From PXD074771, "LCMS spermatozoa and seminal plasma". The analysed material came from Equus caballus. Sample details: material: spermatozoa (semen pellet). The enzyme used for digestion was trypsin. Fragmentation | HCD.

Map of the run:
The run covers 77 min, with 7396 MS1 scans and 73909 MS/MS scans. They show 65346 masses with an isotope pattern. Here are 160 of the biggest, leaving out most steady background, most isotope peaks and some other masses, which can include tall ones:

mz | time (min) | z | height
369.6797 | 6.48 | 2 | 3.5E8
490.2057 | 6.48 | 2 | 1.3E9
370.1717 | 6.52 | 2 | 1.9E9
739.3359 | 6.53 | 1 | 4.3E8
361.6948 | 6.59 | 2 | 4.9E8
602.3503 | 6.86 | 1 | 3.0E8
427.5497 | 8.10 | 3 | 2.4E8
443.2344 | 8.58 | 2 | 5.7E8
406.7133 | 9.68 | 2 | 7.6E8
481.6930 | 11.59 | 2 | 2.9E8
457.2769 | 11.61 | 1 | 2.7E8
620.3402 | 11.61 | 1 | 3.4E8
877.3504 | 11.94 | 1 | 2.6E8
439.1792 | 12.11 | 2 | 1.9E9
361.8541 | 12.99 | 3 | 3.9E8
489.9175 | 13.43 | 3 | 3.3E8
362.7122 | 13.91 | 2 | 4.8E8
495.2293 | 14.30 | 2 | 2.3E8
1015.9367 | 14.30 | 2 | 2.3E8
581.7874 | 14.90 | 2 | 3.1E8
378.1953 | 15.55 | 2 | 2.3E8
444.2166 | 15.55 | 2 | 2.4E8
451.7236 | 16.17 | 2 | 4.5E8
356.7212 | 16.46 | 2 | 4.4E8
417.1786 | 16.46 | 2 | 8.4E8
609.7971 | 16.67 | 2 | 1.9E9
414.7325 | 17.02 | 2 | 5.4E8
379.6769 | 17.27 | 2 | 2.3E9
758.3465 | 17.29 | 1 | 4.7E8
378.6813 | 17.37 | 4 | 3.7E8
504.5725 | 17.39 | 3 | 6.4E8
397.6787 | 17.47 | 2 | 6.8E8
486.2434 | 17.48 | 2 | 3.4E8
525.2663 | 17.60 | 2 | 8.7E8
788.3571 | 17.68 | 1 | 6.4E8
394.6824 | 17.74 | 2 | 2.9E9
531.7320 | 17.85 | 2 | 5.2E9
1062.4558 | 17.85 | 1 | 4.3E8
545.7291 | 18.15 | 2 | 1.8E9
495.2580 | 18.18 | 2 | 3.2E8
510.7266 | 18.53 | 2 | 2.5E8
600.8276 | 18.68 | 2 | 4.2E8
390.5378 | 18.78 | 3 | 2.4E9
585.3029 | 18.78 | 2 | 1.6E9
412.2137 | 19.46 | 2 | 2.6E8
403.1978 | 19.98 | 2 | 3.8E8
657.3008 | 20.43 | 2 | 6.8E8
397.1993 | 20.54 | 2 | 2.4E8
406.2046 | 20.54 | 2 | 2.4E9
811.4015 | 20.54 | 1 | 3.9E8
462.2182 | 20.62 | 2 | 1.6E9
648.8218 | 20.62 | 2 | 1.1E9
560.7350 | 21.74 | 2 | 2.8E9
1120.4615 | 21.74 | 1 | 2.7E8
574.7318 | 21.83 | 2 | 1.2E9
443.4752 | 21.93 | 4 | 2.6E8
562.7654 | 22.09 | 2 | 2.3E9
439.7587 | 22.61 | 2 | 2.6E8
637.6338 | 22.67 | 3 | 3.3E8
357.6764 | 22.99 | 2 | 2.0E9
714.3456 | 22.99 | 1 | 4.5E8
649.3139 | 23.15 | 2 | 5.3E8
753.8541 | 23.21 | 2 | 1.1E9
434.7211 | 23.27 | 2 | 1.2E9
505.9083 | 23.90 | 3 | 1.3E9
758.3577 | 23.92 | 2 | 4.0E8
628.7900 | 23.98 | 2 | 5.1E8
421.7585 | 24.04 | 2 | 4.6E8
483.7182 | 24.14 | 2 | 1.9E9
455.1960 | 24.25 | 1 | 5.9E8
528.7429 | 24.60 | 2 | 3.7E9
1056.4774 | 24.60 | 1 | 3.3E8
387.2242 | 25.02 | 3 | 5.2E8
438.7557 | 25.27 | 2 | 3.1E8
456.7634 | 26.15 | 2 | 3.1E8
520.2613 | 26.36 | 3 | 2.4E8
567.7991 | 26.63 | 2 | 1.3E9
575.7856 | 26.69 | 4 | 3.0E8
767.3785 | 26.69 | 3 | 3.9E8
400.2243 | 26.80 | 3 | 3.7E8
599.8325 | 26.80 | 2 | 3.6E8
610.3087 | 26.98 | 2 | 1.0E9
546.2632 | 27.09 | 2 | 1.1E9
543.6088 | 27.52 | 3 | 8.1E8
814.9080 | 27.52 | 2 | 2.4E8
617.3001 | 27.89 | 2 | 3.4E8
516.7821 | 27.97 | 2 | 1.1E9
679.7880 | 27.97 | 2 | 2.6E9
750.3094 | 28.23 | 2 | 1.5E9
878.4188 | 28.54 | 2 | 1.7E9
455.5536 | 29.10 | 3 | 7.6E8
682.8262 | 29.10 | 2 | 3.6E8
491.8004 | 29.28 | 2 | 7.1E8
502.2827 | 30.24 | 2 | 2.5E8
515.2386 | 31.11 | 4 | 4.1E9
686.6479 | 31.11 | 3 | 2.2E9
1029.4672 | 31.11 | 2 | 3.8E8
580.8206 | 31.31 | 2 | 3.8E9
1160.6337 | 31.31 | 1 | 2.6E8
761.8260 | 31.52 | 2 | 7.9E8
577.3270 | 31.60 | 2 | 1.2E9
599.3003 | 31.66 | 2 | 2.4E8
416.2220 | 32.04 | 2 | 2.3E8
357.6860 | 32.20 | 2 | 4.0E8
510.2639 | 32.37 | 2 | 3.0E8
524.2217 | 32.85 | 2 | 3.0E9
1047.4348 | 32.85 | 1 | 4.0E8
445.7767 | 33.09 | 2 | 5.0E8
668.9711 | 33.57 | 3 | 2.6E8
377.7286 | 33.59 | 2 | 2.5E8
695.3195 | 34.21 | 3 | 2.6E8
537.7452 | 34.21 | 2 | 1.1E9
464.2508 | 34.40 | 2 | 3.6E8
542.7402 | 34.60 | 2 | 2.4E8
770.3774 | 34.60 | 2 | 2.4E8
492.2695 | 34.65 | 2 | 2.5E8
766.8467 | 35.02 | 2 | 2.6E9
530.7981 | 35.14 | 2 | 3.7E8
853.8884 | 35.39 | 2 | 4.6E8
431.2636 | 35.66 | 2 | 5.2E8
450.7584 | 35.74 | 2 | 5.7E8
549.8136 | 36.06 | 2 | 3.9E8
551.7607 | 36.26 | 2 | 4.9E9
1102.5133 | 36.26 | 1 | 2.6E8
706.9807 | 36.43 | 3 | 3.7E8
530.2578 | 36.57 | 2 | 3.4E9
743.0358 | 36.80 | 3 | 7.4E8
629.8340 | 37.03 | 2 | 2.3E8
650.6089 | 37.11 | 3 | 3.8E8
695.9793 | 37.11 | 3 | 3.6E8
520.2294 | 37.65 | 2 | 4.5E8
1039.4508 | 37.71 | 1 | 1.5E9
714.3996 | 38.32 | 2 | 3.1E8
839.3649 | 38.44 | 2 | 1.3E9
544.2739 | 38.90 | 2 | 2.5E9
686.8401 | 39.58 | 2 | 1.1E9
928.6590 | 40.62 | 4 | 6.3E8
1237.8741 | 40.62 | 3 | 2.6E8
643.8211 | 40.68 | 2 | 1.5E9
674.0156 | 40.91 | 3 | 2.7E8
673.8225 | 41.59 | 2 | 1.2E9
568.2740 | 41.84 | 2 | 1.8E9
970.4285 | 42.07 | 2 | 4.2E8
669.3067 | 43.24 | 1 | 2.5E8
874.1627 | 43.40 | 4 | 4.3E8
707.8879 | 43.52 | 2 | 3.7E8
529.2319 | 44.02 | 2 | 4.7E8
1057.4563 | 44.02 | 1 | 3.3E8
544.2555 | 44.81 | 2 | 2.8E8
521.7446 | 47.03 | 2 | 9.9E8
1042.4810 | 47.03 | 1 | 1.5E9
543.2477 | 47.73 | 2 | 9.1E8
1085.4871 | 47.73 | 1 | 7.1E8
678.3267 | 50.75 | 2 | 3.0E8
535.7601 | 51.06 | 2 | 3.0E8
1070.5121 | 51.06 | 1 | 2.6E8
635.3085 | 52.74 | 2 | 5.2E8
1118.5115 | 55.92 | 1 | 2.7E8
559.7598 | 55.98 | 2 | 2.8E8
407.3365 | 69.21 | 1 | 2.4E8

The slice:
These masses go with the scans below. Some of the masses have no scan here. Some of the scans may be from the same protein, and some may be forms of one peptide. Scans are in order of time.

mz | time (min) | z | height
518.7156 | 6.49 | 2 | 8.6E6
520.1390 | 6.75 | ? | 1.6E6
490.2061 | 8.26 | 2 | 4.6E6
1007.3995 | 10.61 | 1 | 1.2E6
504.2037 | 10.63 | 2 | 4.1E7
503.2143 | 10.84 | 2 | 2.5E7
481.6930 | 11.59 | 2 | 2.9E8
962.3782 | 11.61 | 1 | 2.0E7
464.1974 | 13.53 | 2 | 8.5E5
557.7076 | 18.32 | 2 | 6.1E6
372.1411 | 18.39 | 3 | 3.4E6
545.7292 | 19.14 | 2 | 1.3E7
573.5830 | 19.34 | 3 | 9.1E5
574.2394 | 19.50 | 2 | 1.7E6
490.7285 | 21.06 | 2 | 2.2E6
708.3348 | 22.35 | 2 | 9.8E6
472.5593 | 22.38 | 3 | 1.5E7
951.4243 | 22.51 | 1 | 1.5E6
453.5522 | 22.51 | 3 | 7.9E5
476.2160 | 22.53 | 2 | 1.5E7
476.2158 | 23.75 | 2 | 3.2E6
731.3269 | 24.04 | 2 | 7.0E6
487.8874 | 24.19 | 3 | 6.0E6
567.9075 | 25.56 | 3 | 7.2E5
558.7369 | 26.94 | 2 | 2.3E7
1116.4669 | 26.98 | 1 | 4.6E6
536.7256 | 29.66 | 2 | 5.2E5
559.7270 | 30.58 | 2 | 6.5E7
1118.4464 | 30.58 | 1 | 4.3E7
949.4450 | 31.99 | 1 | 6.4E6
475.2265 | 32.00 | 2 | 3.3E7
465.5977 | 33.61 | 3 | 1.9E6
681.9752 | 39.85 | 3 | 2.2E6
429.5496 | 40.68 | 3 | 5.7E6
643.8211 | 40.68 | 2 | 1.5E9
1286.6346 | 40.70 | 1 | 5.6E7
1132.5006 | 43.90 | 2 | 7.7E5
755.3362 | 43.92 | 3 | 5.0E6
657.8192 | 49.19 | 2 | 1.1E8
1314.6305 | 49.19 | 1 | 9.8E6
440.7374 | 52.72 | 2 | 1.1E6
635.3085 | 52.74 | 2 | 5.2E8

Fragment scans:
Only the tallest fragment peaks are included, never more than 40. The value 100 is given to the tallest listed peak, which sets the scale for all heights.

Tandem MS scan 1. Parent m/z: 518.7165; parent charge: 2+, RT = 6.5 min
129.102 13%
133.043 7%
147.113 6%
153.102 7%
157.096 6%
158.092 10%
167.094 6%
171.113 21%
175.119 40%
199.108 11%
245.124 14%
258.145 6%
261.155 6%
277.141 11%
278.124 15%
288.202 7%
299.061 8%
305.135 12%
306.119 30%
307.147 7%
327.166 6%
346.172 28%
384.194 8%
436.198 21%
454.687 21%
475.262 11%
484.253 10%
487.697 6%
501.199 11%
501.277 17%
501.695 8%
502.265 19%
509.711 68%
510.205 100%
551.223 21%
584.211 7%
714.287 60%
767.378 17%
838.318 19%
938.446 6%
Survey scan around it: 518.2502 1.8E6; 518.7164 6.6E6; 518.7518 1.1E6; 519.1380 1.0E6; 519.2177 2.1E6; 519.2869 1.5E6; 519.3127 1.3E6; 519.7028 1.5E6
Proposed peptide: QH(cam)YDC(cam)TR
Conf.: 90%
Peak assignments: 175.119 y1; 436.198 y3; 551.223 y4; 714.287 y5; 454.687 y6^2+; 158.092 y1-17; 305.135 b2-18; 306.119 b2-17; 584.211 b4-17; 509.711 prec-18^2+; 510.205 prec-17^2+; 133.043 imm C(cam)

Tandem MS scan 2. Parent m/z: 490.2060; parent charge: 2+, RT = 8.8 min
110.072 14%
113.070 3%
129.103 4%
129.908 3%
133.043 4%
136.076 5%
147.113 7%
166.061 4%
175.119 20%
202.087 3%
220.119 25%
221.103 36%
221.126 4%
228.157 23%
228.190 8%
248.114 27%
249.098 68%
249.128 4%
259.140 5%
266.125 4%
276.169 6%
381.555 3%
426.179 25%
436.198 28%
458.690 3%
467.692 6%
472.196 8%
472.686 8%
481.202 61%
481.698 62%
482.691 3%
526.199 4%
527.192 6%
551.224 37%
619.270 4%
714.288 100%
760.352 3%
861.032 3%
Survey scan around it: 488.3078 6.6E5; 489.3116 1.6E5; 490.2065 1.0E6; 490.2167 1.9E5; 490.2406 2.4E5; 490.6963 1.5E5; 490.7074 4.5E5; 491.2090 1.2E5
Against scan 1, the neutral mass is about 57.02 Da lighter. Recurring here: scan 1's y1, y3, y4 and y5. Moved by the same mass, divided by the ion's charge: that scan's y6^2+ to 426.179.
Proposed peptide: QHYDC(cam)TR
Conf.: 99%
Peak assignments: 175.119 y1; 276.169 y2; 436.198 y3; 551.224 y4; 714.288 y5; 426.179 y6^2+; 266.125 b2; 259.140 y2-17; 248.114 b2-18; 249.098 b2-17; 527.192 b4-17; 481.202 prec-18^2+; 481.698 prec-17^2+; 110.072 imm H; 133.043 imm C(cam); 136.076 imm Y

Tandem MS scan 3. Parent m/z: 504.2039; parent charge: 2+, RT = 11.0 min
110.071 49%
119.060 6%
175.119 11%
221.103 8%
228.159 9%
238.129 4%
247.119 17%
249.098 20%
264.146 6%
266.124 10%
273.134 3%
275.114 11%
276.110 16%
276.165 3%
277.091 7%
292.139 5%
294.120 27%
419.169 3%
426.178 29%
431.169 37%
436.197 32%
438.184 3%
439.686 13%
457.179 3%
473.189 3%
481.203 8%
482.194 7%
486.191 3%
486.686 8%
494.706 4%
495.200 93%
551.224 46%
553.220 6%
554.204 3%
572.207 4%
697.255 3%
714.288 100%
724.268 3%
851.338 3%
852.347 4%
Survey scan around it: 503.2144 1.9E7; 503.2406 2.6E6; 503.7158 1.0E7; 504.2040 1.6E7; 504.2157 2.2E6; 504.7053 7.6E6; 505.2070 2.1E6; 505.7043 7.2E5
Relative to scan 2, the neutral mass is about 28.00 Da heavier. Shared peaks include that scan's y1, y2, y3, y4, y5 and y6^2+. Moved by the same mass: scan 2's b2 to 294.120.
Proposed peptide: (fo)-QHYDC(cam)TR
Conf.: 85%
Peak assignments: 175.119 y1; 276.165 y2; 436.197 y3; 551.224 y4; 276.110 y4^2+; 714.288 y5; 851.338 y6; 426.178 y6^2+; 294.120 b2; 457.179 b3; 572.207 b4; 419.169 y3-17; 697.255 y5-17; 277.091 b2-17; 554.204 b4-18; 266.124 a2; 495.200 prec-18^2+; 110.071 imm H

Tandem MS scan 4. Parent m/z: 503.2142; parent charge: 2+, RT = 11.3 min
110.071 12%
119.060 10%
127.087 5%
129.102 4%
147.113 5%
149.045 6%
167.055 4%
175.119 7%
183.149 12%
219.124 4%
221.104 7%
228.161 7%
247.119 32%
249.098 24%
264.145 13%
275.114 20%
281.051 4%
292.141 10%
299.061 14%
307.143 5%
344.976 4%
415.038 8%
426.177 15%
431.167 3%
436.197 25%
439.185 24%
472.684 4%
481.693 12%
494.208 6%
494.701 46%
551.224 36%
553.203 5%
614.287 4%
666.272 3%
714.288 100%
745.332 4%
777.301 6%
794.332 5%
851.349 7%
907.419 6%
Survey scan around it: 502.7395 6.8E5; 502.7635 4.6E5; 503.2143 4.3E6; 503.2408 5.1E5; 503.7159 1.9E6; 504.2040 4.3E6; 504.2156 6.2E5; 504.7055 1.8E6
Compared with scan 2, this peptide measures about 26.02 Da heavier. Recurring here: that scan's y1, y3, y4, y5 and y6^2+. Shifted by that mass: that scan's b2 to 292.141.
Proposed peptide: (+26)-QHYDC(cam)TR
Conf.: 80%
Peak assignments: 175.119 y1; 436.197 y3; 551.224 y4; 714.288 y5; 851.349 y6; 426.177 y6^2+; 292.141 b2; 275.114 b2-17; 553.203 b4-17; 127.087 a1; 264.145 a2; 494.208 prec-18^2+; 494.701 prec-17^2+; 110.071 imm H

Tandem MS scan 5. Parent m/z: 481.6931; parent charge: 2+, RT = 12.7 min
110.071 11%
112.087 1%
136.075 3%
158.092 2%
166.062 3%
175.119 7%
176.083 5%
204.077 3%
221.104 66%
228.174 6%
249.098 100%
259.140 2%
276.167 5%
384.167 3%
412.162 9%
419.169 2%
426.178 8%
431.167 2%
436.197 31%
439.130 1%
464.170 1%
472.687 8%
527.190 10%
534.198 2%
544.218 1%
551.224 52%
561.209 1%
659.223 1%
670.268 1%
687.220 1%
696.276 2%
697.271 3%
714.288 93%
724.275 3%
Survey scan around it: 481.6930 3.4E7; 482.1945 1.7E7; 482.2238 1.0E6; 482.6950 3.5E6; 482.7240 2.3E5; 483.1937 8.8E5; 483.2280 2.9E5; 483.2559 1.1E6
Against scan 2, the neutral mass is about 17.03 Da lighter. Recurring here: scan 2's y1, y2, y3, y4, y5 and y6^2+. Moved by the same mass: that scan's b2 to 249.098.
Proposed peptide: (pyro)-QHYDC(cam)TR
Conf.: 99%
Peak assignments: 175.119 y1; 276.167 y2; 436.197 y3; 551.224 y4; 714.288 y5; 426.178 y6^2+; 249.098 b2; 412.162 b3; 527.190 b4; 687.220 b5; 158.092 y1-17; 259.140 y2-17; 419.169 y3-17; 534.198 y4-17; 696.276 y5-18; 221.104 a2; 384.167 a3; 659.223 a5; 472.687 prec-18^2+; 439.130 YDC(cam) internal; 110.071 imm H; 112.087 imm R-17; 136.075 imm Y

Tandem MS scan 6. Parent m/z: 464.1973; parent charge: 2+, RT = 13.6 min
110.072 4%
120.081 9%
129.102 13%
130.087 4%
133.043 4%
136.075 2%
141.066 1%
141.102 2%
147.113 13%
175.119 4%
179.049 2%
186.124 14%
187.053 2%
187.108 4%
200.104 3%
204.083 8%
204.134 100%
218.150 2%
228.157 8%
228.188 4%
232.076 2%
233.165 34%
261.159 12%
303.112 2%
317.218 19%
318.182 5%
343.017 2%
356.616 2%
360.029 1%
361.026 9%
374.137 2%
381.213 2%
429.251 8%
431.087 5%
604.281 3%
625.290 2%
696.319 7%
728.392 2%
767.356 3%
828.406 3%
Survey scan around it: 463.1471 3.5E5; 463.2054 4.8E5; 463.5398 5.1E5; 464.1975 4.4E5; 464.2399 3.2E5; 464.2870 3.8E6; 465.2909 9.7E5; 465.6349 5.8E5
Proposed peptide: C(cam)AAEDYAK
Conf.: 90%
Peak assignments: 147.113 y1; 218.150 y2; 381.213 y3; 625.290 y5; 696.319 y6; 767.356 y7; 232.076 b2; 303.112 b3; 129.102 y1-18; 130.087 y1-17; 133.043 a1; 204.083 a2; 136.075 imm Y

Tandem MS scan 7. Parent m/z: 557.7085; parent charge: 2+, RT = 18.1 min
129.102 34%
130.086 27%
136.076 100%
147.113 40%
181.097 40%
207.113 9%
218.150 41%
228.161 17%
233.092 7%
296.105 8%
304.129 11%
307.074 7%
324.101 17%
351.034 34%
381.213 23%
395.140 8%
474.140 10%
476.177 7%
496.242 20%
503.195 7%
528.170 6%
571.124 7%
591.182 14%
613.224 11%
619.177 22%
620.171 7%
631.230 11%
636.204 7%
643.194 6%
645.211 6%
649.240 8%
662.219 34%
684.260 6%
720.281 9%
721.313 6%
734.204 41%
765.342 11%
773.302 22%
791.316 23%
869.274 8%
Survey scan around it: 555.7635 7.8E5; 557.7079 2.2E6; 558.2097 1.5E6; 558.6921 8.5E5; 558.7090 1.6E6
Relative to scan 6, this peptide measures about 187.02 Da heavier. Shared peaks include that scan's y1, y2 and y3.
Proposed peptide: YC(cam)AAEDYAK + an aluminium ion in place of three protons (+23.958 Da) (site open)
Conf.: 90%
Peak assignments: 147.113 y1; 218.150 y2; 381.213 y3; 496.242 y4; 649.240 y5; 720.281 y6; 791.316 y7; 476.177 y8^2+; 324.101 b2; 395.140 b3; 619.177 b5; 734.204 b6; 129.102 y1-18; 130.086 y1-17; 631.230 y5-18; 773.302 y7-18; 296.105 a2; 591.182 a5; 136.076 imm Y

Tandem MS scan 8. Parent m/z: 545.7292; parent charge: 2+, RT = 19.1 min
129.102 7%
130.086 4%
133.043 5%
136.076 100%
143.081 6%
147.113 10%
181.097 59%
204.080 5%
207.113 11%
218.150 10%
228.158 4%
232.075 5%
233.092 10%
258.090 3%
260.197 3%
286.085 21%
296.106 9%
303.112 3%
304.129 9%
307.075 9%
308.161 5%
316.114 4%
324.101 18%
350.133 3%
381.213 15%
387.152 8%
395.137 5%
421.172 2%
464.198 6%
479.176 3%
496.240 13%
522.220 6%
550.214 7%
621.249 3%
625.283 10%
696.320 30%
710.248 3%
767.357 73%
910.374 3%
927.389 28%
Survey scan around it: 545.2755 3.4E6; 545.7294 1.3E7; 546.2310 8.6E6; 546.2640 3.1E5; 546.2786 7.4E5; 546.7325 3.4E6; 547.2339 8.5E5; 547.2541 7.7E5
Relative to scan 7, the neutral mass is about 23.96 Da lighter. The peaks in common include scan 7's b2, b3, y1, y2, y3 and y4. Shifted by that mass, divided by the ion's charge: scan 7's b6 to 710.248, y5 to 625.283, y6 to 696.320, y7 to 767.357, y8^2+ to 464.198.
Proposed peptide: YC(cam)AAEDYAK
Conf.: 99%
Peak assignments: 147.113 y1; 218.150 y2; 381.213 y3; 496.240 y4; 625.283 y5; 696.320 y6; 767.357 y7; 927.389 y8; 464.198 y8^2+; 324.101 b2; 395.137 b3; 710.248 b6; 129.102 y1-18; 130.086 y1-17; 296.106 a2; 143.081 AA internal; 204.080 C(cam)A-28 internal; 232.075 C(cam)A internal; 303.112 C(cam)AA internal; 316.114 AED internal; 350.133 DYA internal; 387.152 AAED internal; 479.176 AEDY internal; 133.043 imm C(cam); 136.076 imm Y

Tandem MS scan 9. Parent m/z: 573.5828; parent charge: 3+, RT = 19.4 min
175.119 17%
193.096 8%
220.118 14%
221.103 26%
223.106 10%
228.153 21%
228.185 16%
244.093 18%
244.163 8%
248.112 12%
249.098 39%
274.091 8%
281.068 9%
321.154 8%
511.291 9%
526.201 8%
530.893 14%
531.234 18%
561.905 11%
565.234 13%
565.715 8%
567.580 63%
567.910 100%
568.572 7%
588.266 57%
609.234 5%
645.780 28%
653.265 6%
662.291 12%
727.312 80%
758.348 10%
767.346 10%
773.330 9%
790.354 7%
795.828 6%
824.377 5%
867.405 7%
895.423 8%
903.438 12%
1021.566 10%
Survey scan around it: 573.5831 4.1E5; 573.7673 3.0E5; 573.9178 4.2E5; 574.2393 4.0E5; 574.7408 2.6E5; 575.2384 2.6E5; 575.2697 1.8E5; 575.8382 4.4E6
Proposed peptide: QHYDC(cam)TRADSFYR
Conf.: 99%
Peak assignments: 175.119 y1; 758.348 y6; 588.266 y9^2+; 645.780 y10^2+; 727.312 y11^2+; 530.893 y12^3+; 321.154 y2-17; 248.112 b2-18; 249.098 b2-17; 526.201 b4-18; 565.234 b9-18^2+; 565.715 b9-17^2+; 609.234 b10-17^2+; 567.580 prec-18^3+; 567.910 prec-17^3+

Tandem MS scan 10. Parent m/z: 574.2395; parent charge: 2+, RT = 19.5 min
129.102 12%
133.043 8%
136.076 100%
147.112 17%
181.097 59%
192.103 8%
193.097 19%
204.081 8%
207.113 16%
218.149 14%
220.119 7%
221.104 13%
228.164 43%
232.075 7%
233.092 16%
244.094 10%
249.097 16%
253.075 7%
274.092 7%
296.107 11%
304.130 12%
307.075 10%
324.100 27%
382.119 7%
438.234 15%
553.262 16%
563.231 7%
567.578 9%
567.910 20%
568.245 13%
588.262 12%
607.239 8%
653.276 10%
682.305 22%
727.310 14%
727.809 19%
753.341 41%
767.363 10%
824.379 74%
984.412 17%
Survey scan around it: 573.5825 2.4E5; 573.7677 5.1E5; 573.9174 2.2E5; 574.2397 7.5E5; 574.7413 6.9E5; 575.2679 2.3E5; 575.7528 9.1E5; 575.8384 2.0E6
Proposed peptide: YC(cam)AAED(cam)YAK
Conf.: 40%
Peak assignments: 147.112 y1; 218.149 y2; 553.262 y4; 682.305 y5; 753.341 y6; 824.379 y7; 984.412 y8; 324.100 b2; 129.102 y1-18; 296.107 a2; 204.081 C(cam)A-28 internal; 232.075 C(cam)A internal; 133.043 imm C(cam); 136.076 imm Y

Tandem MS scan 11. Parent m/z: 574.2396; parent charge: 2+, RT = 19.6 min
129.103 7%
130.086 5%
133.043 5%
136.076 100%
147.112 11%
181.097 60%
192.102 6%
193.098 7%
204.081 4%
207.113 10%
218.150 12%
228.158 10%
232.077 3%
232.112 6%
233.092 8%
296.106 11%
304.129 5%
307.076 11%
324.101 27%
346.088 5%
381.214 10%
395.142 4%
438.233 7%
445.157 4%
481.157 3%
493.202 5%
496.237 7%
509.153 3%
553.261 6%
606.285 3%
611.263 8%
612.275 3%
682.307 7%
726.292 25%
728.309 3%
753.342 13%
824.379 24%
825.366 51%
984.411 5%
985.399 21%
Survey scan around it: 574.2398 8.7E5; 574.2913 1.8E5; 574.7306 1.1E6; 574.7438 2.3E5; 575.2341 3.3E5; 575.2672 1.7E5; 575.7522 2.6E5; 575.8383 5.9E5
Proposed peptide: YC(cam)AAED(cam)YAK
Conf.: 40%
Other possibilities: YC(cam)AAE(cam)DYAK (35%)
The peaks do not settle the modification site.
Peak assignments (best match): 147.112 y1; 218.150 y2; 381.214 y3; 553.261 y4; 682.307 y5; 753.342 y6; 824.379 y7; 984.411 y8; 324.101 b2; 395.142 b3; 129.103 y1-18; 130.086 y1-17; 296.106 a2; 204.081 C(cam)A-28 internal; 232.077 C(cam)A internal; 133.043 imm C(cam); 136.076 imm Y

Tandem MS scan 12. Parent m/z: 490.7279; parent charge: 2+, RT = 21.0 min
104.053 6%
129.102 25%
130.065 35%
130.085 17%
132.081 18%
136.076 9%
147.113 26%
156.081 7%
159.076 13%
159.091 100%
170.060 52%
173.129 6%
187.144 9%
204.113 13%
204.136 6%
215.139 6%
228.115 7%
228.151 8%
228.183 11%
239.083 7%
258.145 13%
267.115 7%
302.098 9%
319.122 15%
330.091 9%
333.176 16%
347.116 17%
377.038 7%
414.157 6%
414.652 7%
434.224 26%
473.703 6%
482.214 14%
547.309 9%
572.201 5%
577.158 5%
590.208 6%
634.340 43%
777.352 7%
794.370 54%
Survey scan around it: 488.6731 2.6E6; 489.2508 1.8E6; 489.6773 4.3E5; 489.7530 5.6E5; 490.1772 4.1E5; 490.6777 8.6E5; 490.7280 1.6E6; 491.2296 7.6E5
Proposed peptide: WC(cam)SLTE(cam)K
Conf.: 75%
Peak assignments: 147.113 y1; 333.176 y2; 434.224 y3; 547.309 y4; 634.340 y5; 794.370 y6; 347.116 b2; 129.102 y1-18; 130.085 y1-17; 319.122 a2; 482.214 prec-17^2+; 187.144 LT-28 internal; 215.139 LT internal; 159.091 imm W

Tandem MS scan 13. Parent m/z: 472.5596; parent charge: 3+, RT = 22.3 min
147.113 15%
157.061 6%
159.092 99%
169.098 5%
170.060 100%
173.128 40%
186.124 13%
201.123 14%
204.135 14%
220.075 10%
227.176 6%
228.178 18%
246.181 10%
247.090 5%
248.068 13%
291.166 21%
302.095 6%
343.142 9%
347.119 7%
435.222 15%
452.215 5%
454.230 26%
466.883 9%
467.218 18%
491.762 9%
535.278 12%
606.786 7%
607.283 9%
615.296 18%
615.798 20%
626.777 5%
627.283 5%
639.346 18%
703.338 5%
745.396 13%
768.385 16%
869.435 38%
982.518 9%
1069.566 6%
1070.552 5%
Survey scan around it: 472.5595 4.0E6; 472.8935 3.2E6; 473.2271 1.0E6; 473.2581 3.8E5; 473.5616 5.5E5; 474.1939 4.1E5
Proposed peptide: WC(cam)SLTEK(cam)YSGK
Conf.: 90%
Peak assignments: 147.113 y1; 204.135 y2; 291.166 y3; 454.230 y4; 639.346 y5; 768.385 y6; 869.435 y7; 435.222 y7^2+; 982.518 y8; 491.762 y8^2+; 535.278 y9^2+; 615.296 y10^2+; 347.119 b2; 186.124 y2-18; 606.786 y10-17^2+; 466.883 prec-17^3+; 173.128 SL-28 internal; 201.123 SL internal; 220.075 C(cam)S-28 internal; 248.068 C(cam)S internal; 159.092 imm W; 607.283 y10-17^2+ isotope; 615.798 y10^2+ isotope

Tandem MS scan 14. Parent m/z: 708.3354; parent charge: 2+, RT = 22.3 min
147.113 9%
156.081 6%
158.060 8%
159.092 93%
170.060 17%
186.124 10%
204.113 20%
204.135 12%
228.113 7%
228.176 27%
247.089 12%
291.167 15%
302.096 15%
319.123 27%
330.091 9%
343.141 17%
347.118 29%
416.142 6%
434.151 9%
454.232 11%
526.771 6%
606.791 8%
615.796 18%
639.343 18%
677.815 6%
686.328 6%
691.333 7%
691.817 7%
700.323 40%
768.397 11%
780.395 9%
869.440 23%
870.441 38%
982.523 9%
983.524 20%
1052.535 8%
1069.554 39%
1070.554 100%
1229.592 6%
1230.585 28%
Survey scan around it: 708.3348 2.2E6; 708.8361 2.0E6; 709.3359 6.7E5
The same neutral mass as scan 13, in a different charge state and at about the same time. Shared peaks include that scan's y1, y2, y3, y4, y5, y6, y7 and y8.
Proposed peptide: WC(cam)SLTEK(cam)YSGK
Conf.: 75%
Peak assignments: 147.113 y1; 204.135 y2; 291.167 y3; 454.232 y4; 639.343 y5; 768.397 y6; 869.440 y7; 982.523 y8; 1069.554 y9; 1229.592 y10; 347.118 b2; 434.151 b3; 186.124 y2-18; 1052.535 y9-17; 526.771 y9-17^2+; 606.791 y10-17^2+; 416.142 b3-18; 319.123 a2; 159.092 imm W

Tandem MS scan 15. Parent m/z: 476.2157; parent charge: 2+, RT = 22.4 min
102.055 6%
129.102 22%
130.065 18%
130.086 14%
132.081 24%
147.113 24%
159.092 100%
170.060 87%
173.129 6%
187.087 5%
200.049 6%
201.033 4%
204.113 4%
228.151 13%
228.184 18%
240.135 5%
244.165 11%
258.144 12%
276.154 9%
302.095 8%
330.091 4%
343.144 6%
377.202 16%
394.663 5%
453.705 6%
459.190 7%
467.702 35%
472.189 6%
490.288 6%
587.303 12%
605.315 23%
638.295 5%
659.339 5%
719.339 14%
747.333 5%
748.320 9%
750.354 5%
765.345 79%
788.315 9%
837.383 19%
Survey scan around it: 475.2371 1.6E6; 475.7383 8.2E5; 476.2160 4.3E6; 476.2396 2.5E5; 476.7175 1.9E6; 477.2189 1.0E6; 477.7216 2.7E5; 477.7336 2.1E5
Proposed peptide: WC(cam)S(fo)LTEK
Conf.: 90%
Peak assignments: 147.113 y1; 276.154 y2; 377.202 y3; 490.288 y4; 605.315 y5; 765.345 y6; 129.102 y1-18; 130.086 y1-17; 258.144 y2-18; 587.303 y5-18; 747.333 y6-18; 748.320 y6-17; 467.702 prec-17^2+; 102.055 imm E; 159.092 imm W

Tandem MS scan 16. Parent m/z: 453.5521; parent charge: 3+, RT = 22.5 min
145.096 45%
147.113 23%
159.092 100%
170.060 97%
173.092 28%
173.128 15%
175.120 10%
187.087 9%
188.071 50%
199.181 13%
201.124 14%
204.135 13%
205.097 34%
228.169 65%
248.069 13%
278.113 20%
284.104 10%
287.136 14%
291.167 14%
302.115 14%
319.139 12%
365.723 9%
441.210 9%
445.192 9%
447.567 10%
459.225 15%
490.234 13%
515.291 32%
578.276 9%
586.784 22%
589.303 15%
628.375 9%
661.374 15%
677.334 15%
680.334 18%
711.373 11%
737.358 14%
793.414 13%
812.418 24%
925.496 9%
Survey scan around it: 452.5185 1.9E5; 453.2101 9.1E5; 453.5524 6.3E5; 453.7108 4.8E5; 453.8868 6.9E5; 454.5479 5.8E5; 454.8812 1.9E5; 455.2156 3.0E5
Compared with scan 13, this peptide measures about 57.02 Da lighter. Shared peaks include that scan's y1, y2 and y3. Shifted by that mass, divided by the ion's charge: scan 13's y6 to 711.373, y7 to 812.418, y8 to 925.496, y10^2+ to 586.784.
Proposed peptide: WC(cam)SLTEKYSGK
Conf.: 99%
Peak assignments: 147.113 y1; 204.135 y2; 291.167 y3; 711.373 y6; 812.418 y7; 925.496 y8; 586.784 y10^2+; 578.276 y10-17^2+; 159.092 imm W

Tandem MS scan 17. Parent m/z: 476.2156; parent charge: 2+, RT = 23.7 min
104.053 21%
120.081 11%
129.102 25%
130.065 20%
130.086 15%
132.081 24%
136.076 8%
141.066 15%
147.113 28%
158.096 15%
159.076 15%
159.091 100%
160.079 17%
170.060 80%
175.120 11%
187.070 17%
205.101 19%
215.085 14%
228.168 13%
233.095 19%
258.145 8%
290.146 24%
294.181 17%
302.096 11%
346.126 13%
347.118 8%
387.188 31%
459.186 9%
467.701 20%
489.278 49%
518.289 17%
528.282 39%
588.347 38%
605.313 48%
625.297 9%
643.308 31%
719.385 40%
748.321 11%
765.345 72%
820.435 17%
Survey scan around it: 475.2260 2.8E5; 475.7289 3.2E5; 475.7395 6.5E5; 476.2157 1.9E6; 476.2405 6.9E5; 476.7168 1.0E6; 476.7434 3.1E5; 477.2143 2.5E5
Same precursor as scan 15. A modification may sit on another residue here, which would move the fragments between the two sites. The peaks in common include that scan's y1, y5 and y6.
Proposed peptide: WC(cam)SLT(fo)EK
Conf.: 85%
Peak assignments: 147.113 y1; 605.313 y5; 765.345 y6; 347.118 b2; 129.102 y1-18; 130.086 y1-17; 258.145 y2-18; 387.188 y3-18; 748.321 y6-17; 467.701 prec-17^2+; 159.091 imm W

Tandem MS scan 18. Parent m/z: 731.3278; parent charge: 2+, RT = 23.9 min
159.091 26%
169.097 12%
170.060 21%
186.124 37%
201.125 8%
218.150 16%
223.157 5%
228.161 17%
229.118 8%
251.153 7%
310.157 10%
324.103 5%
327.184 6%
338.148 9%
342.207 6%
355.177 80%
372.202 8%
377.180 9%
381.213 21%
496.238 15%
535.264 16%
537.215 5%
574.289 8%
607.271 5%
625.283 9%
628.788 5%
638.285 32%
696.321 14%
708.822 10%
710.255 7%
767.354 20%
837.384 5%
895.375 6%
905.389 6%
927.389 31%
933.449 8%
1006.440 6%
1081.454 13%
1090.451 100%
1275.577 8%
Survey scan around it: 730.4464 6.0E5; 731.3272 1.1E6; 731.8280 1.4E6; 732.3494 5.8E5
Compared with scan 8, this peptide measures about 371.20 Da heavier. Shared peaks include scan 8's y2, y3, y4, y5, y6, y7 and y8. Shifted by that mass: scan 8's b6 to 1081.454 (b8 here).
Proposed peptide: WK(cam)YC(cam)AAEDYAK
Conf.: 90%
Peak assignments: 218.150 y2; 381.213 y3; 496.238 y4; 625.283 y5; 696.321 y6; 767.354 y7; 927.389 y8; 1090.451 y9; 1275.577 y10; 638.285 y10^2+; 372.202 b2; 535.264 b3; 837.384 b6; 1081.454 b8; 201.125 y2-17; 607.271 y5-18; 537.215 y9-17^2+; 355.177 b2-17; 324.103 YC(cam) internal; 159.091 imm W

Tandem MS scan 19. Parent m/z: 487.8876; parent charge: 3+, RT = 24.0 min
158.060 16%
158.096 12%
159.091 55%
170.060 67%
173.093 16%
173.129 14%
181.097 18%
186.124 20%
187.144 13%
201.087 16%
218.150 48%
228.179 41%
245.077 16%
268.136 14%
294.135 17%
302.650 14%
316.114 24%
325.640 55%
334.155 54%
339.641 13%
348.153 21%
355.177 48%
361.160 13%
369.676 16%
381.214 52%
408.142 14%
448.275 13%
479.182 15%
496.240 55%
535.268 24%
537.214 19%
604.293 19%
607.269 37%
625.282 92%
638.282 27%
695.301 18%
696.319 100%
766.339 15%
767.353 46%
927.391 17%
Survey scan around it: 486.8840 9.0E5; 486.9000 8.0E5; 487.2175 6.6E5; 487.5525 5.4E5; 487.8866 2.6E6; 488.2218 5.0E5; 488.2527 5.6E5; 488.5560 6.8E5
Same neutral mass as scan 18, in a different charge state and at about the same time. Recurring here: scan 18's y2, y3, y4, y5, y6, y7, y8 and y10^2+.
Proposed peptide: WK(cam)YC(cam)AAEDYAK
Conf.: 75%
Peak assignments: 218.150 y2; 381.214 y3; 496.240 y4; 625.282 y5; 696.319 y6; 767.353 y7; 927.391 y8; 638.282 y10^2+; 535.268 b3; 268.136 b3^2+; 695.301 b4; 348.153 b4^2+; 766.339 b5; 607.269 y5-18; 537.214 y9-17^2+; 355.177 b2-17; 339.641 b4-17^2+; 173.093 AE-28 internal; 201.087 AE internal; 245.077 ED internal; 316.114 AED internal; 408.142 EDY internal; 159.091 imm W

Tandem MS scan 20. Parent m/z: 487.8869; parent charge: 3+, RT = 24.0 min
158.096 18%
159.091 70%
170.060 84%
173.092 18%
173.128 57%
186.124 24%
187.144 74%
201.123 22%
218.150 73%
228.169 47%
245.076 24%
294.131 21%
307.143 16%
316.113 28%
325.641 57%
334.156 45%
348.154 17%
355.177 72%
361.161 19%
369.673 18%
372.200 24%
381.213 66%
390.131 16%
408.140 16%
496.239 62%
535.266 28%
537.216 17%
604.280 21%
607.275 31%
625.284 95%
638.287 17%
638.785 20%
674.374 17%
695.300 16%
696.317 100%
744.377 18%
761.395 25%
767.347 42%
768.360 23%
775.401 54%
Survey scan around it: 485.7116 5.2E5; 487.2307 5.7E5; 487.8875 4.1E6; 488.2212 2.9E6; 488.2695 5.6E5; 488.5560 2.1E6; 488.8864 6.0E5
The same neutral mass as scan 18, in a different charge state and at about the same time. Shared peaks include that scan's b3, y2, y3, y4, y5, y6, y7 and y10^2+.
Proposed peptide: WK(cam)YC(cam)AAEDYAK
Conf.: 75%
Peak assignments: 218.150 y2; 381.213 y3; 496.239 y4; 625.284 y5; 696.317 y6; 767.347 y7; 638.287 y10^2+; 372.200 b2; 535.266 b3; 695.300 b4; 348.154 b4^2+; 201.123 y2-17; 607.275 y5-18; 537.216 y9-17^2+; 355.177 b2-17; 245.076 ED internal; 316.113 AED internal; 390.131 EDY-18 internal; 408.140 EDY internal; 159.091 imm W; 638.785 y10^2+ isotope

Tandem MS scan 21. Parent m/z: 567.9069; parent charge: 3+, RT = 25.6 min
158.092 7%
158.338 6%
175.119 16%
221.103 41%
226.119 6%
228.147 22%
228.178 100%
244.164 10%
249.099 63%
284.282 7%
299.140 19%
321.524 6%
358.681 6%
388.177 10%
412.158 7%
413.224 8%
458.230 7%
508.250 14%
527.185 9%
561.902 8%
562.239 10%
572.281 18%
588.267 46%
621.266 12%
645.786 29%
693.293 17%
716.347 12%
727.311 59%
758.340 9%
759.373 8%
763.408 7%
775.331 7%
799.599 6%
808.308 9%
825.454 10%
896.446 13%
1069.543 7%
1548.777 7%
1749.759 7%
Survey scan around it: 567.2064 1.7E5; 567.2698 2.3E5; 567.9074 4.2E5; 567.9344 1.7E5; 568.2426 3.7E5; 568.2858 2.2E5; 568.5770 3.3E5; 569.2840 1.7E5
Relative to scan 9, this peptide measures about 17.03 Da lighter. Shared peaks include that scan's y1, y6, y9^2+, y10^2+ and y11^2+.
Proposed peptide: (pyro)-QHYDC(cam)TRADSFYR
Conf.: 99%
Peak assignments: 175.119 y1; 572.281 y4; 758.340 y6; 508.250 y8^2+; 588.267 y9^2+; 645.786 y10^2+; 727.311 y11^2+; 249.099 b2; 412.158 b3; 527.185 b4; 158.092 y1-17; 896.446 y7-18; 221.103 a2; 561.902 prec-18^3+; 562.239 prec-17^3+; 228.147 RA internal

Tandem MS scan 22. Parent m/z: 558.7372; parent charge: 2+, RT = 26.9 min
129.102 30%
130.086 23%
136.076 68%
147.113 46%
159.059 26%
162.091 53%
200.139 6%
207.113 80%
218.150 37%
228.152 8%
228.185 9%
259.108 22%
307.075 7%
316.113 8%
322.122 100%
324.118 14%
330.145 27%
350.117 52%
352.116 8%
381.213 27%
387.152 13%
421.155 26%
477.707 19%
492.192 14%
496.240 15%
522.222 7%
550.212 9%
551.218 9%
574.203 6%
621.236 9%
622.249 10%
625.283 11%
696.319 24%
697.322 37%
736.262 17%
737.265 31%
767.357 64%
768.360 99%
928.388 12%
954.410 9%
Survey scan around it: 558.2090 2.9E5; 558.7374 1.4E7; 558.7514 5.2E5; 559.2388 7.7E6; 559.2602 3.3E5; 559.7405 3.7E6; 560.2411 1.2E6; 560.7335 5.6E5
Relative to scan 8, the neutral mass is about 26.02 Da heavier. The peaks in common include scan 8's y1, y2, y3, y4, y5, y6 and y7. Moved by the same mass: that scan's b2 to 350.117, b3 to 421.155, b6 to 736.262.
Proposed peptide: (+26)-YC(cam)AAEDYAK
Conf.: 90%
Peak assignments: 147.113 y1; 218.150 y2; 381.213 y3; 496.240 y4; 625.283 y5; 696.319 y6; 767.357 y7; 350.117 b2; 421.155 b3; 492.192 b4; 621.236 b5; 736.262 b6; 129.102 y1-18; 130.086 y1-17; 200.139 y2-18; 162.091 a1; 322.122 a2; 316.113 AED internal; 387.152 AAED internal; 136.076 imm Y

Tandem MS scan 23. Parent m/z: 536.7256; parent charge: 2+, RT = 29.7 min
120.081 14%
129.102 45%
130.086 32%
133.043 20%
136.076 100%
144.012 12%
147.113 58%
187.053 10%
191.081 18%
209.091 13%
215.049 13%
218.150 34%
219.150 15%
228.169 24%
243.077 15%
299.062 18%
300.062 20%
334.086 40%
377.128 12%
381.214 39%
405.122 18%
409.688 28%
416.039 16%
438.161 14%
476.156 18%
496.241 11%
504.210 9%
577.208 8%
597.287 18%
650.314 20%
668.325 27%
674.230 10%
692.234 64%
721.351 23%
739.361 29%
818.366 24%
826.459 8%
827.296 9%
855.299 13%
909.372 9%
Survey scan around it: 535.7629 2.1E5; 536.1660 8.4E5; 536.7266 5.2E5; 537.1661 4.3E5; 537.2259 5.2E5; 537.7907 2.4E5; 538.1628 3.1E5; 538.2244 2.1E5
Against scan 8, this peptide measures about 18.01 Da lighter. Recurring here: scan 8's y1, y2, y3 and y4. Moved by the same mass: scan 8's b6 to 692.234, y8 to 909.372.
Proposed peptide: YC(cam)AAE(-h2o)DYAK
Conf.: 80%
Peak assignments: 147.113 y1; 218.150 y2; 381.214 y3; 496.241 y4; 909.372 y8; 577.208 b5; 692.234 b6; 855.299 b7; 129.102 y1-18; 130.086 y1-17; 377.128 b3-18; 674.230 b6-18; 133.043 imm C(cam); 136.076 imm Y

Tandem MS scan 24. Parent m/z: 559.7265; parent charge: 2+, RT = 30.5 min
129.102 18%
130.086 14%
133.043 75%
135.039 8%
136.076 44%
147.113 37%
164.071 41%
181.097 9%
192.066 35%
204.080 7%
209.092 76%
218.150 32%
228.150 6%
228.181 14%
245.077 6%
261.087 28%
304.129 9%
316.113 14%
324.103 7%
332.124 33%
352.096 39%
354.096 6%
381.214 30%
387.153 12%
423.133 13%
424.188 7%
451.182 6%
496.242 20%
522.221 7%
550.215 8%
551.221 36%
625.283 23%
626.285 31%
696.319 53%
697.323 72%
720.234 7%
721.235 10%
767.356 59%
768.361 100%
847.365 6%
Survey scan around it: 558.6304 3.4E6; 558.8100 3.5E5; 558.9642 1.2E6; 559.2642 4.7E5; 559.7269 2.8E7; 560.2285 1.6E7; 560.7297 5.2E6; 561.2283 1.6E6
Relative to scan 8, this peptide measures about 27.99 Da heavier. Recurring here: scan 8's y1, y2, y3, y4, y5, y6 and y7. Shifted by that mass: scan 8's b2 to 352.096, b3 to 423.133.
Proposed peptide: (fo)-YC(cam)AAEDYAK
Conf.: 90%
Peak assignments: 147.113 y1; 218.150 y2; 381.214 y3; 496.242 y4; 625.283 y5; 696.319 y6; 767.356 y7; 192.066 b1; 352.096 b2; 423.133 b3; 129.102 y1-18; 130.086 y1-17; 720.234 b6-18; 164.071 a1; 324.103 a2; 245.077 ED internal; 316.113 AED internal; 387.153 AAED internal; 133.043 imm C(cam); 136.076 imm Y

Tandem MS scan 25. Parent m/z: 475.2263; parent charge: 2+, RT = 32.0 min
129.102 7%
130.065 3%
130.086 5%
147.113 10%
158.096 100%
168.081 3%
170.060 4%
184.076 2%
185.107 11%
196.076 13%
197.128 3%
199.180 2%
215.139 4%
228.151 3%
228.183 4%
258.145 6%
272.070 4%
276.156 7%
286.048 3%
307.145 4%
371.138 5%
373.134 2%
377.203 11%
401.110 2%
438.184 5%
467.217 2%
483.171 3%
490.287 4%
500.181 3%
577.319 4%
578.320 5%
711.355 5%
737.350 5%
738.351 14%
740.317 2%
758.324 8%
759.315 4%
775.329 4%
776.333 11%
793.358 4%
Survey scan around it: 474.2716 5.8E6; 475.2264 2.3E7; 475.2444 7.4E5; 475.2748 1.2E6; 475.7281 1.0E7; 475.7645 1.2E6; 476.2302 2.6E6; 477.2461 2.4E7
Compared with scan 15, the neutral mass is about 1.98 Da lighter. Shared peaks include that scan's y1, y2, y3 and y4.
Proposed peptide: (+26)-WC(cam)SLTEK
Conf.: 90%
Peak assignments: 147.113 y1; 276.156 y2; 377.203 y3; 490.287 y4; 577.319 y5; 737.350 y6; 373.134 b2; 129.102 y1-18; 130.086 y1-17; 258.145 y2-18; 185.107 a1

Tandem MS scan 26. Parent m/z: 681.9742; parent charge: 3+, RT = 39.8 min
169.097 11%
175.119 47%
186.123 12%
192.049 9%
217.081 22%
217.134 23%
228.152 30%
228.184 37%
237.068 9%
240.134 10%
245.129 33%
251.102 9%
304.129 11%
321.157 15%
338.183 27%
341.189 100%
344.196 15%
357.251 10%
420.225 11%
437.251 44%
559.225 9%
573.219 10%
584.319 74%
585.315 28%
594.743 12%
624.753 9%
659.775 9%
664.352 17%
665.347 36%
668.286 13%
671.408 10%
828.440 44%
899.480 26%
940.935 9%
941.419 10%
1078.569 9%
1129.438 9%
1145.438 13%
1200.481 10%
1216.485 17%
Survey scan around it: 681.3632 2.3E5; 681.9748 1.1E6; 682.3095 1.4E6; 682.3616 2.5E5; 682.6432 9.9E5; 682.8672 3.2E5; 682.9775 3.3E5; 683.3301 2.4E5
Proposed peptide: C(cam)AAEDYAKC(cam)FFPFVYR
Conf.: 90%
Peak assignments: 175.119 y1; 338.183 y2; 437.251 y3; 584.319 y4; 341.189 y5^2+; 828.440 y6; 1216.485 b10; 321.157 y2-17; 420.225 y3-17; 664.352 y5-17; 217.134 FP-28 internal; 245.129 FP internal; 344.196 PFV internal

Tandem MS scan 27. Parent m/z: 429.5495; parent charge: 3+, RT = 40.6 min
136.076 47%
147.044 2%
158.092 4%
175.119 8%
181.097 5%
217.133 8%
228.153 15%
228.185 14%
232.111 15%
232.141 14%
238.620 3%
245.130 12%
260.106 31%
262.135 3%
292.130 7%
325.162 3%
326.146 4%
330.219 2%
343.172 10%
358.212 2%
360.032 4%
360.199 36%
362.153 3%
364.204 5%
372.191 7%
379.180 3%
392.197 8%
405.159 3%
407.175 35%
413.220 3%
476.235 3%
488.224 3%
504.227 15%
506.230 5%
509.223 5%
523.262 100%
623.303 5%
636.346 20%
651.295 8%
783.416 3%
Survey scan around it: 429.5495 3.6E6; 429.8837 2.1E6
Proposed peptide: C(cam)VFPFIYQGR
Conf.: 99%
Peak assignments: 175.119 y1; 232.141 y2; 360.199 y3; 523.262 y4; 262.135 y4^2+; 636.346 y5; 783.416 y6; 260.106 b2; 407.175 b3; 504.227 b4; 651.295 b5; 158.092 y1-17; 343.172 y3-17; 506.230 y4-17; 232.111 a2; 379.180 a3; 476.235 a4; 623.303 a5; 217.133 FP-28 internal; 245.130 FP internal; 292.130 YQ internal; 358.212 PFI internal; 392.197 FPF internal; 136.076 imm Y

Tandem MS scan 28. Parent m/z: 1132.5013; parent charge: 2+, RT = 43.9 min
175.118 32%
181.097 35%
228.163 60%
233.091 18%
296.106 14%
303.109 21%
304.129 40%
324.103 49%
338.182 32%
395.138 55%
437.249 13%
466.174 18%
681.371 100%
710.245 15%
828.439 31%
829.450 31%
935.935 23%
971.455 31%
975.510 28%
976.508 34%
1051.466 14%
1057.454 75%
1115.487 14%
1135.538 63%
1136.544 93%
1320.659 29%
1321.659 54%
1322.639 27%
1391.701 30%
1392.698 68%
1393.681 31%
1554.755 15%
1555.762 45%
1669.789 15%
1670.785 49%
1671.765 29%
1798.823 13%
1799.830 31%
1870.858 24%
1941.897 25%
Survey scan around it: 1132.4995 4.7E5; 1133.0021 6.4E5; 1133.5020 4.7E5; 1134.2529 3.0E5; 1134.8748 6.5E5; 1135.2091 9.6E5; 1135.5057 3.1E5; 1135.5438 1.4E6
Relative to scan 26, this peptide measures about 220.09 Da heavier. Recurring here: scan 26's y1, y2, y3 and y6.
Proposed peptide: YC(cam)AAEDYAK(cam)C(cam)FFPFVYR
Conf.: 90%
Peak assignments: 175.118 y1; 338.182 y2; 437.249 y3; 681.371 y5; 828.439 y6; 975.510 y7; 1135.538 y8; 1320.659 y9; 1391.701 y10; 1554.755 y11; 1669.789 y12; 1798.823 y13; 324.103 b2; 395.138 b3; 466.174 b4; 710.245 b6; 296.106 a2; 303.109 C(cam)AA internal; 976.508 y7 isotope

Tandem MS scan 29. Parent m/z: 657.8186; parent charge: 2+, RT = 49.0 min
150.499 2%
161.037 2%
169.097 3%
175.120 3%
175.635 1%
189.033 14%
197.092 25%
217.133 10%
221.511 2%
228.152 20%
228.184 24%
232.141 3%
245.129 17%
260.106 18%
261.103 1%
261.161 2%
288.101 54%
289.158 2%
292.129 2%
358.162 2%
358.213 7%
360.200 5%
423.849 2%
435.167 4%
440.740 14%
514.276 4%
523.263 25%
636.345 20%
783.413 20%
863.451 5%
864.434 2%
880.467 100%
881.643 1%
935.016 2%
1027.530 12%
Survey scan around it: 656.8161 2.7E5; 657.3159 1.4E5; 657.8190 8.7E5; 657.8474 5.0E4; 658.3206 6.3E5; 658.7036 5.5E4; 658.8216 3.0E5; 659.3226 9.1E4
Against scan 27, the neutral mass is about 28.00 Da heavier. Shared peaks include that scan's y1, y2, y3, y4, y5 and y6. Moved by the same mass: that scan's b2 to 288.101, b3 to 435.167.
Proposed peptide: (fo)-C(cam)VFPFIYQGR
Conf.: 90%
Peak assignments: 175.120 y1; 232.141 y2; 360.200 y3; 523.263 y4; 636.345 y5; 783.413 y6; 880.467 y7; 440.740 y7^2+; 1027.530 y8; 514.276 y8^2+; 189.033 b1; 288.101 b2; 435.167 b3; 863.451 y7-17; 161.037 a1; 260.106 a2; 217.133 FP-28 internal; 245.129 FP internal; 261.161 FI internal; 292.129 YQ internal; 358.213 PFI internal

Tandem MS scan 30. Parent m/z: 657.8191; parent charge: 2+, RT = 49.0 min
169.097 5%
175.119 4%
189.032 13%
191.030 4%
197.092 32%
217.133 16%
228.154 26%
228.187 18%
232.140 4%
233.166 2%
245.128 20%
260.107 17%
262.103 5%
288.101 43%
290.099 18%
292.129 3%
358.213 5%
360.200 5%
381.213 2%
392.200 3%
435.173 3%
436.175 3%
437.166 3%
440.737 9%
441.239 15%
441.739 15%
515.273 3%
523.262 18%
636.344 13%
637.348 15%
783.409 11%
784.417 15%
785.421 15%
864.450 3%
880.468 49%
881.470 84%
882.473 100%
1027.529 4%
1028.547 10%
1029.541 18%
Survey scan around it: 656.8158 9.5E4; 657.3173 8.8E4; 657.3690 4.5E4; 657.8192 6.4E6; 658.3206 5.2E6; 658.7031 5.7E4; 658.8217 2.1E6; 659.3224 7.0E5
The same precursor as scan 29 and at about the same time. The peaks in common include scan 29's y2, y3, y4, y5, y6, y7, y7^2+ and y8.
Proposed peptide: (fo)-C(cam)VFPFIYQGR
Conf.: 90%
Peak assignments: 175.119 y1; 232.140 y2; 360.200 y3; 523.262 y4; 636.344 y5; 783.409 y6; 880.468 y7; 440.737 y7^2+; 1027.529 y8; 189.032 b1; 288.101 b2; 435.173 b3; 260.107 a2; 358.213 PFI internal; 392.200 FPF internal

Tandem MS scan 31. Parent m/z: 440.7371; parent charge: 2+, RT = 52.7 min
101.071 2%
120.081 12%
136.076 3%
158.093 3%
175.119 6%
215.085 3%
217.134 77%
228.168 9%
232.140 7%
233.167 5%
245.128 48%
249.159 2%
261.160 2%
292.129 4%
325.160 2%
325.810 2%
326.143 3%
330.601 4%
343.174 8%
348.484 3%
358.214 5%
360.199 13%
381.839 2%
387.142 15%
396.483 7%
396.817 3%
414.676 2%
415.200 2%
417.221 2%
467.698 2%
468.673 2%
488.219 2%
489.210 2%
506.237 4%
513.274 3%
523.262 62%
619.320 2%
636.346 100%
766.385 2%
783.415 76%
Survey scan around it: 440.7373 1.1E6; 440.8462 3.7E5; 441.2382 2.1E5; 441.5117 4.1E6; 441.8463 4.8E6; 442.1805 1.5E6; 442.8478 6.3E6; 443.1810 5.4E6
Compared with scan 27, the neutral mass is about 406.17 Da lighter. Recurring here: scan 27's y1, y2, y3, y4, y5 and y6. Moved by the same mass: that scan's b5 to 245.128 (b2 here).
Proposed peptide: PFIYQGR
Conf.: 99%
Peak assignments: 175.119 y1; 232.140 y2; 360.199 y3; 523.262 y4; 636.346 y5; 783.415 y6; 245.128 b2; 358.214 b3; 158.093 y1-17; 343.174 y3-17; 506.237 y4-17; 619.320 y5-17; 766.385 y6-17; 217.134 a2; 233.167 FI-28 internal; 261.160 FI internal; 292.129 YQ internal; 101.071 imm Q; 120.081 imm F; 136.076 imm Y

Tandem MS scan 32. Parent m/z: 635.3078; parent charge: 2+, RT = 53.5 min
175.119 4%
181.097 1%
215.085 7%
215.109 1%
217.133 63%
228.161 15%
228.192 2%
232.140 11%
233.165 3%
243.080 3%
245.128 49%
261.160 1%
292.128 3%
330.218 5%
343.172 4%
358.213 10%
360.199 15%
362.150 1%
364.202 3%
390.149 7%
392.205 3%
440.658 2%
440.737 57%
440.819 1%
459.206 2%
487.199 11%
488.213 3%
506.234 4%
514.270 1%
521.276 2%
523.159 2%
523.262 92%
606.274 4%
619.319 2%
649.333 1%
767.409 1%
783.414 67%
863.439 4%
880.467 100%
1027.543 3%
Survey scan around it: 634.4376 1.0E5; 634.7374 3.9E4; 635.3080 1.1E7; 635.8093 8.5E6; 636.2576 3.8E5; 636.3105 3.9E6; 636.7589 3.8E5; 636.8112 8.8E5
Relative to scan 27, this peptide measures about 17.03 Da lighter. Recurring here: scan 27's y1, y2, y3, y4 and y6. Shifted by that mass: scan 27's b2 to 243.080, b3 to 390.149, b4 to 487.199.
Proposed peptide: C(pyrocam)VFPFIYQGR
Conf.: 75%
Peak assignments: 175.119 y1; 232.140 y2; 360.199 y3; 523.262 y4; 783.414 y6; 880.467 y7; 440.737 y7^2+; 1027.543 y8; 514.270 y8^2+; 243.080 b2; 390.149 b3; 487.199 b4; 343.172 y3-17; 506.234 y4-17; 619.319 y5-17; 863.439 y7-17; 215.085 a2; 362.150 a3; 459.206 a4; 217.133 FP-28 internal; 233.165 FI-28 internal; 245.128 FP internal; 261.160 FI internal; 292.128 YQ internal; 358.213 PFI internal; 521.276 PFIY internal; 649.333 PFIYQ internal

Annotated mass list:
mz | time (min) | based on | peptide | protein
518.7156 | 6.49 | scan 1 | QH(cam)YDC(cam)TR | Fibronectin type-II domain-containing protein (A0A3Q2HNU3)
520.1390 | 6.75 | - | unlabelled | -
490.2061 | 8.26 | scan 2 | QHYDC(cam)TR | Fibronectin type-II domain-containing protein (A0A3Q2HNU3)
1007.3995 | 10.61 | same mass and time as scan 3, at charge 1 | (fo)-QHYDC(cam)TR | Fibronectin type-II domain-containing protein (A0A3Q2HNU3)
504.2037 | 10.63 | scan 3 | (fo)-QHYDC(cam)TR | Fibronectin type-II domain-containing protein (A0A3Q2HNU3)
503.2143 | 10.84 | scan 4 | (+26)-QHYDC(cam)TR (uncertain) | Fibronectin type-II domain-containing protein (A0A3Q2HNU3), if the peptide is right
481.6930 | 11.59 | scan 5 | (pyro)-QHYDC(cam)TR | Fibronectin type-II domain-containing protein (A0A3Q2HNU3)
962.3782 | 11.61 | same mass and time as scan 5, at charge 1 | (pyro)-QHYDC(cam)TR | Fibronectin type-II domain-containing protein (A0A3Q2HNU3)
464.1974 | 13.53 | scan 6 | C(cam)AAEDYAK | Fibronectin type-II domain-containing protein (A0A3Q2HNU3)
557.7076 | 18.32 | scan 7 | YC(cam)AAEDYAK with an aluminium ion in place of three protons (+23.958 Da); the site is not settled | Fibronectin type-II domain-containing protein (A0A3Q2HNU3)
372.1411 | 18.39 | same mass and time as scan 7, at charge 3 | YC(cam)AAEDYAK with an aluminium ion in place of three protons (+23.958 Da); the site is not settled | Fibronectin type-II domain-containing protein (A0A3Q2HNU3)
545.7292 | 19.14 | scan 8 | YC(cam)AAEDYAK | Fibronectin type-II domain-containing protein (A0A3Q2HNU3)
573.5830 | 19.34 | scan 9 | QHYDC(cam)TRADSFYR | Fibronectin type-II domain-containing protein (A0A3Q2HNU3)
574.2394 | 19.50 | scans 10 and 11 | YC(cam)AAED(cam)YAK (only a guess) | Fibronectin type-II domain-containing protein (A0A3Q2HNU3), if the peptide is right
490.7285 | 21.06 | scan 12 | WC(cam)SLTE(cam)K (uncertain) | Fibronectin type-II domain-containing protein (A0A3Q2HNU3), if the peptide is right
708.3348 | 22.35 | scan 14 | WC(cam)SLTEK(cam)YSGK (uncertain) | Fibronectin type-II domain-containing protein (A0A3Q2HNU3), if the peptide is right
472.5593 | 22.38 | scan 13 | WC(cam)SLTEK(cam)YSGK | Fibronectin type-II domain-containing protein (A0A3Q2HNU3)
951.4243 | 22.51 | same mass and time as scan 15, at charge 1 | WC(cam)S(fo)LTEK | Fibronectin type-II domain-containing protein (A0A3Q2HNU3)
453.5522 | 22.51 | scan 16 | WC(cam)SLTEKYSGK | Fibronectin type-II domain-containing protein (A0A3Q2HNU3)
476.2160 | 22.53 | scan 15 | WC(cam)S(fo)LTEK | Fibronectin type-II domain-containing protein (A0A3Q2HNU3)
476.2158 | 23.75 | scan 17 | WC(cam)SLT(fo)EK | Fibronectin type-II domain-containing protein (A0A3Q2HNU3)
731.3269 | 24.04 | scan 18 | WK(cam)YC(cam)AAEDYAK | Fibronectin type-II domain-containing protein (A0A3Q2HNU3)
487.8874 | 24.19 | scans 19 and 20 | WK(cam)YC(cam)AAEDYAK (uncertain) | Fibronectin type-II domain-containing protein (A0A3Q2HNU3), if the peptide is right
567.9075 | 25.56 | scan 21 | (pyro)-QHYDC(cam)TRADSFYR | Fibronectin type-II domain-containing protein (A0A3Q2HNU3)
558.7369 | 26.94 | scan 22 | (+26)-YC(cam)AAEDYAK | Fibronectin type-II domain-containing protein (A0A3Q2HNU3)
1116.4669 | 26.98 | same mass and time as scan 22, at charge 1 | (+26)-YC(cam)AAEDYAK | Fibronectin type-II domain-containing protein (A0A3Q2HNU3)
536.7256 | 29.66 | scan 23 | YC(cam)AAE(-h2o)DYAK (uncertain) | Fibronectin type-II domain-containing protein (A0A3Q2HNU3), if the peptide is right
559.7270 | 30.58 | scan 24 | (fo)-YC(cam)AAEDYAK | Fibronectin type-II domain-containing protein (A0A3Q2HNU3)
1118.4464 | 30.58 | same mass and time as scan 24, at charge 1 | (fo)-YC(cam)AAEDYAK | Fibronectin type-II domain-containing protein (A0A3Q2HNU3)
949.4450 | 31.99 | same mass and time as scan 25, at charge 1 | (+26)-WC(cam)SLTEK | Fibronectin type-II domain-containing protein (A0A3Q2HNU3)
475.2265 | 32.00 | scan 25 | (+26)-WC(cam)SLTEK | Fibronectin type-II domain-containing protein (A0A3Q2HNU3)
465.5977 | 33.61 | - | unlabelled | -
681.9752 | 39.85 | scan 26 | C(cam)AAEDYAKC(cam)FFPFVYR | Fibronectin type-II domain-containing protein (A0A3Q2HNU3)
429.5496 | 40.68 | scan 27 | C(cam)VFPFIYQGR | Fibronectin type-II domain-containing protein (A0A3Q2HNU3)
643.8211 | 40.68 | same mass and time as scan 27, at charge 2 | C(cam)VFPFIYQGR | Fibronectin type-II domain-containing protein (A0A3Q2HNU3)
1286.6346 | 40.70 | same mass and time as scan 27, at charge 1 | C(cam)VFPFIYQGR | Fibronectin type-II domain-containing protein (A0A3Q2HNU3)
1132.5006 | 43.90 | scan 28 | YC(cam)AAEDYAK(cam)C(cam)FFPFVYR | Fibronectin type-II domain-containing protein (A0A3Q2HNU3)
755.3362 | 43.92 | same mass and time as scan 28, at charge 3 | YC(cam)AAEDYAK(cam)C(cam)FFPFVYR | Fibronectin type-II domain-containing protein (A0A3Q2HNU3)
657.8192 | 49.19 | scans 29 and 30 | (fo)-C(cam)VFPFIYQGR | Fibronectin type-II domain-containing protein (A0A3Q2HNU3)
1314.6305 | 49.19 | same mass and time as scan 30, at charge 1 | (fo)-C(cam)VFPFIYQGR | Fibronectin type-II domain-containing protein (A0A3Q2HNU3)
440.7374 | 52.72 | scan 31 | PFIYQGR | Fibronectin type-II domain-containing protein (A0A3Q2HNU3)
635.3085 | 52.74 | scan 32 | C(pyrocam)VFPFIYQGR (uncertain) | Fibronectin type-II domain-containing protein (A0A3Q2HNU3), if the peptide is right

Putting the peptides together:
- Scans 1, 2, 3, 5, 6, 7, 8, 9, 13, 15, 16, 17, 18, 21, 22, 24, 25, 26, 27, 28, 29, 30 and 31: 11 peptides of Fibronectin type-II domain-containing protein (LOC100070087, A0A3Q2HNU3). These scans cover residues 44-96 of its 131 residues. Scans 4, 10, 11, 12, 14, 19, 20, 23 and 32 may belong here too.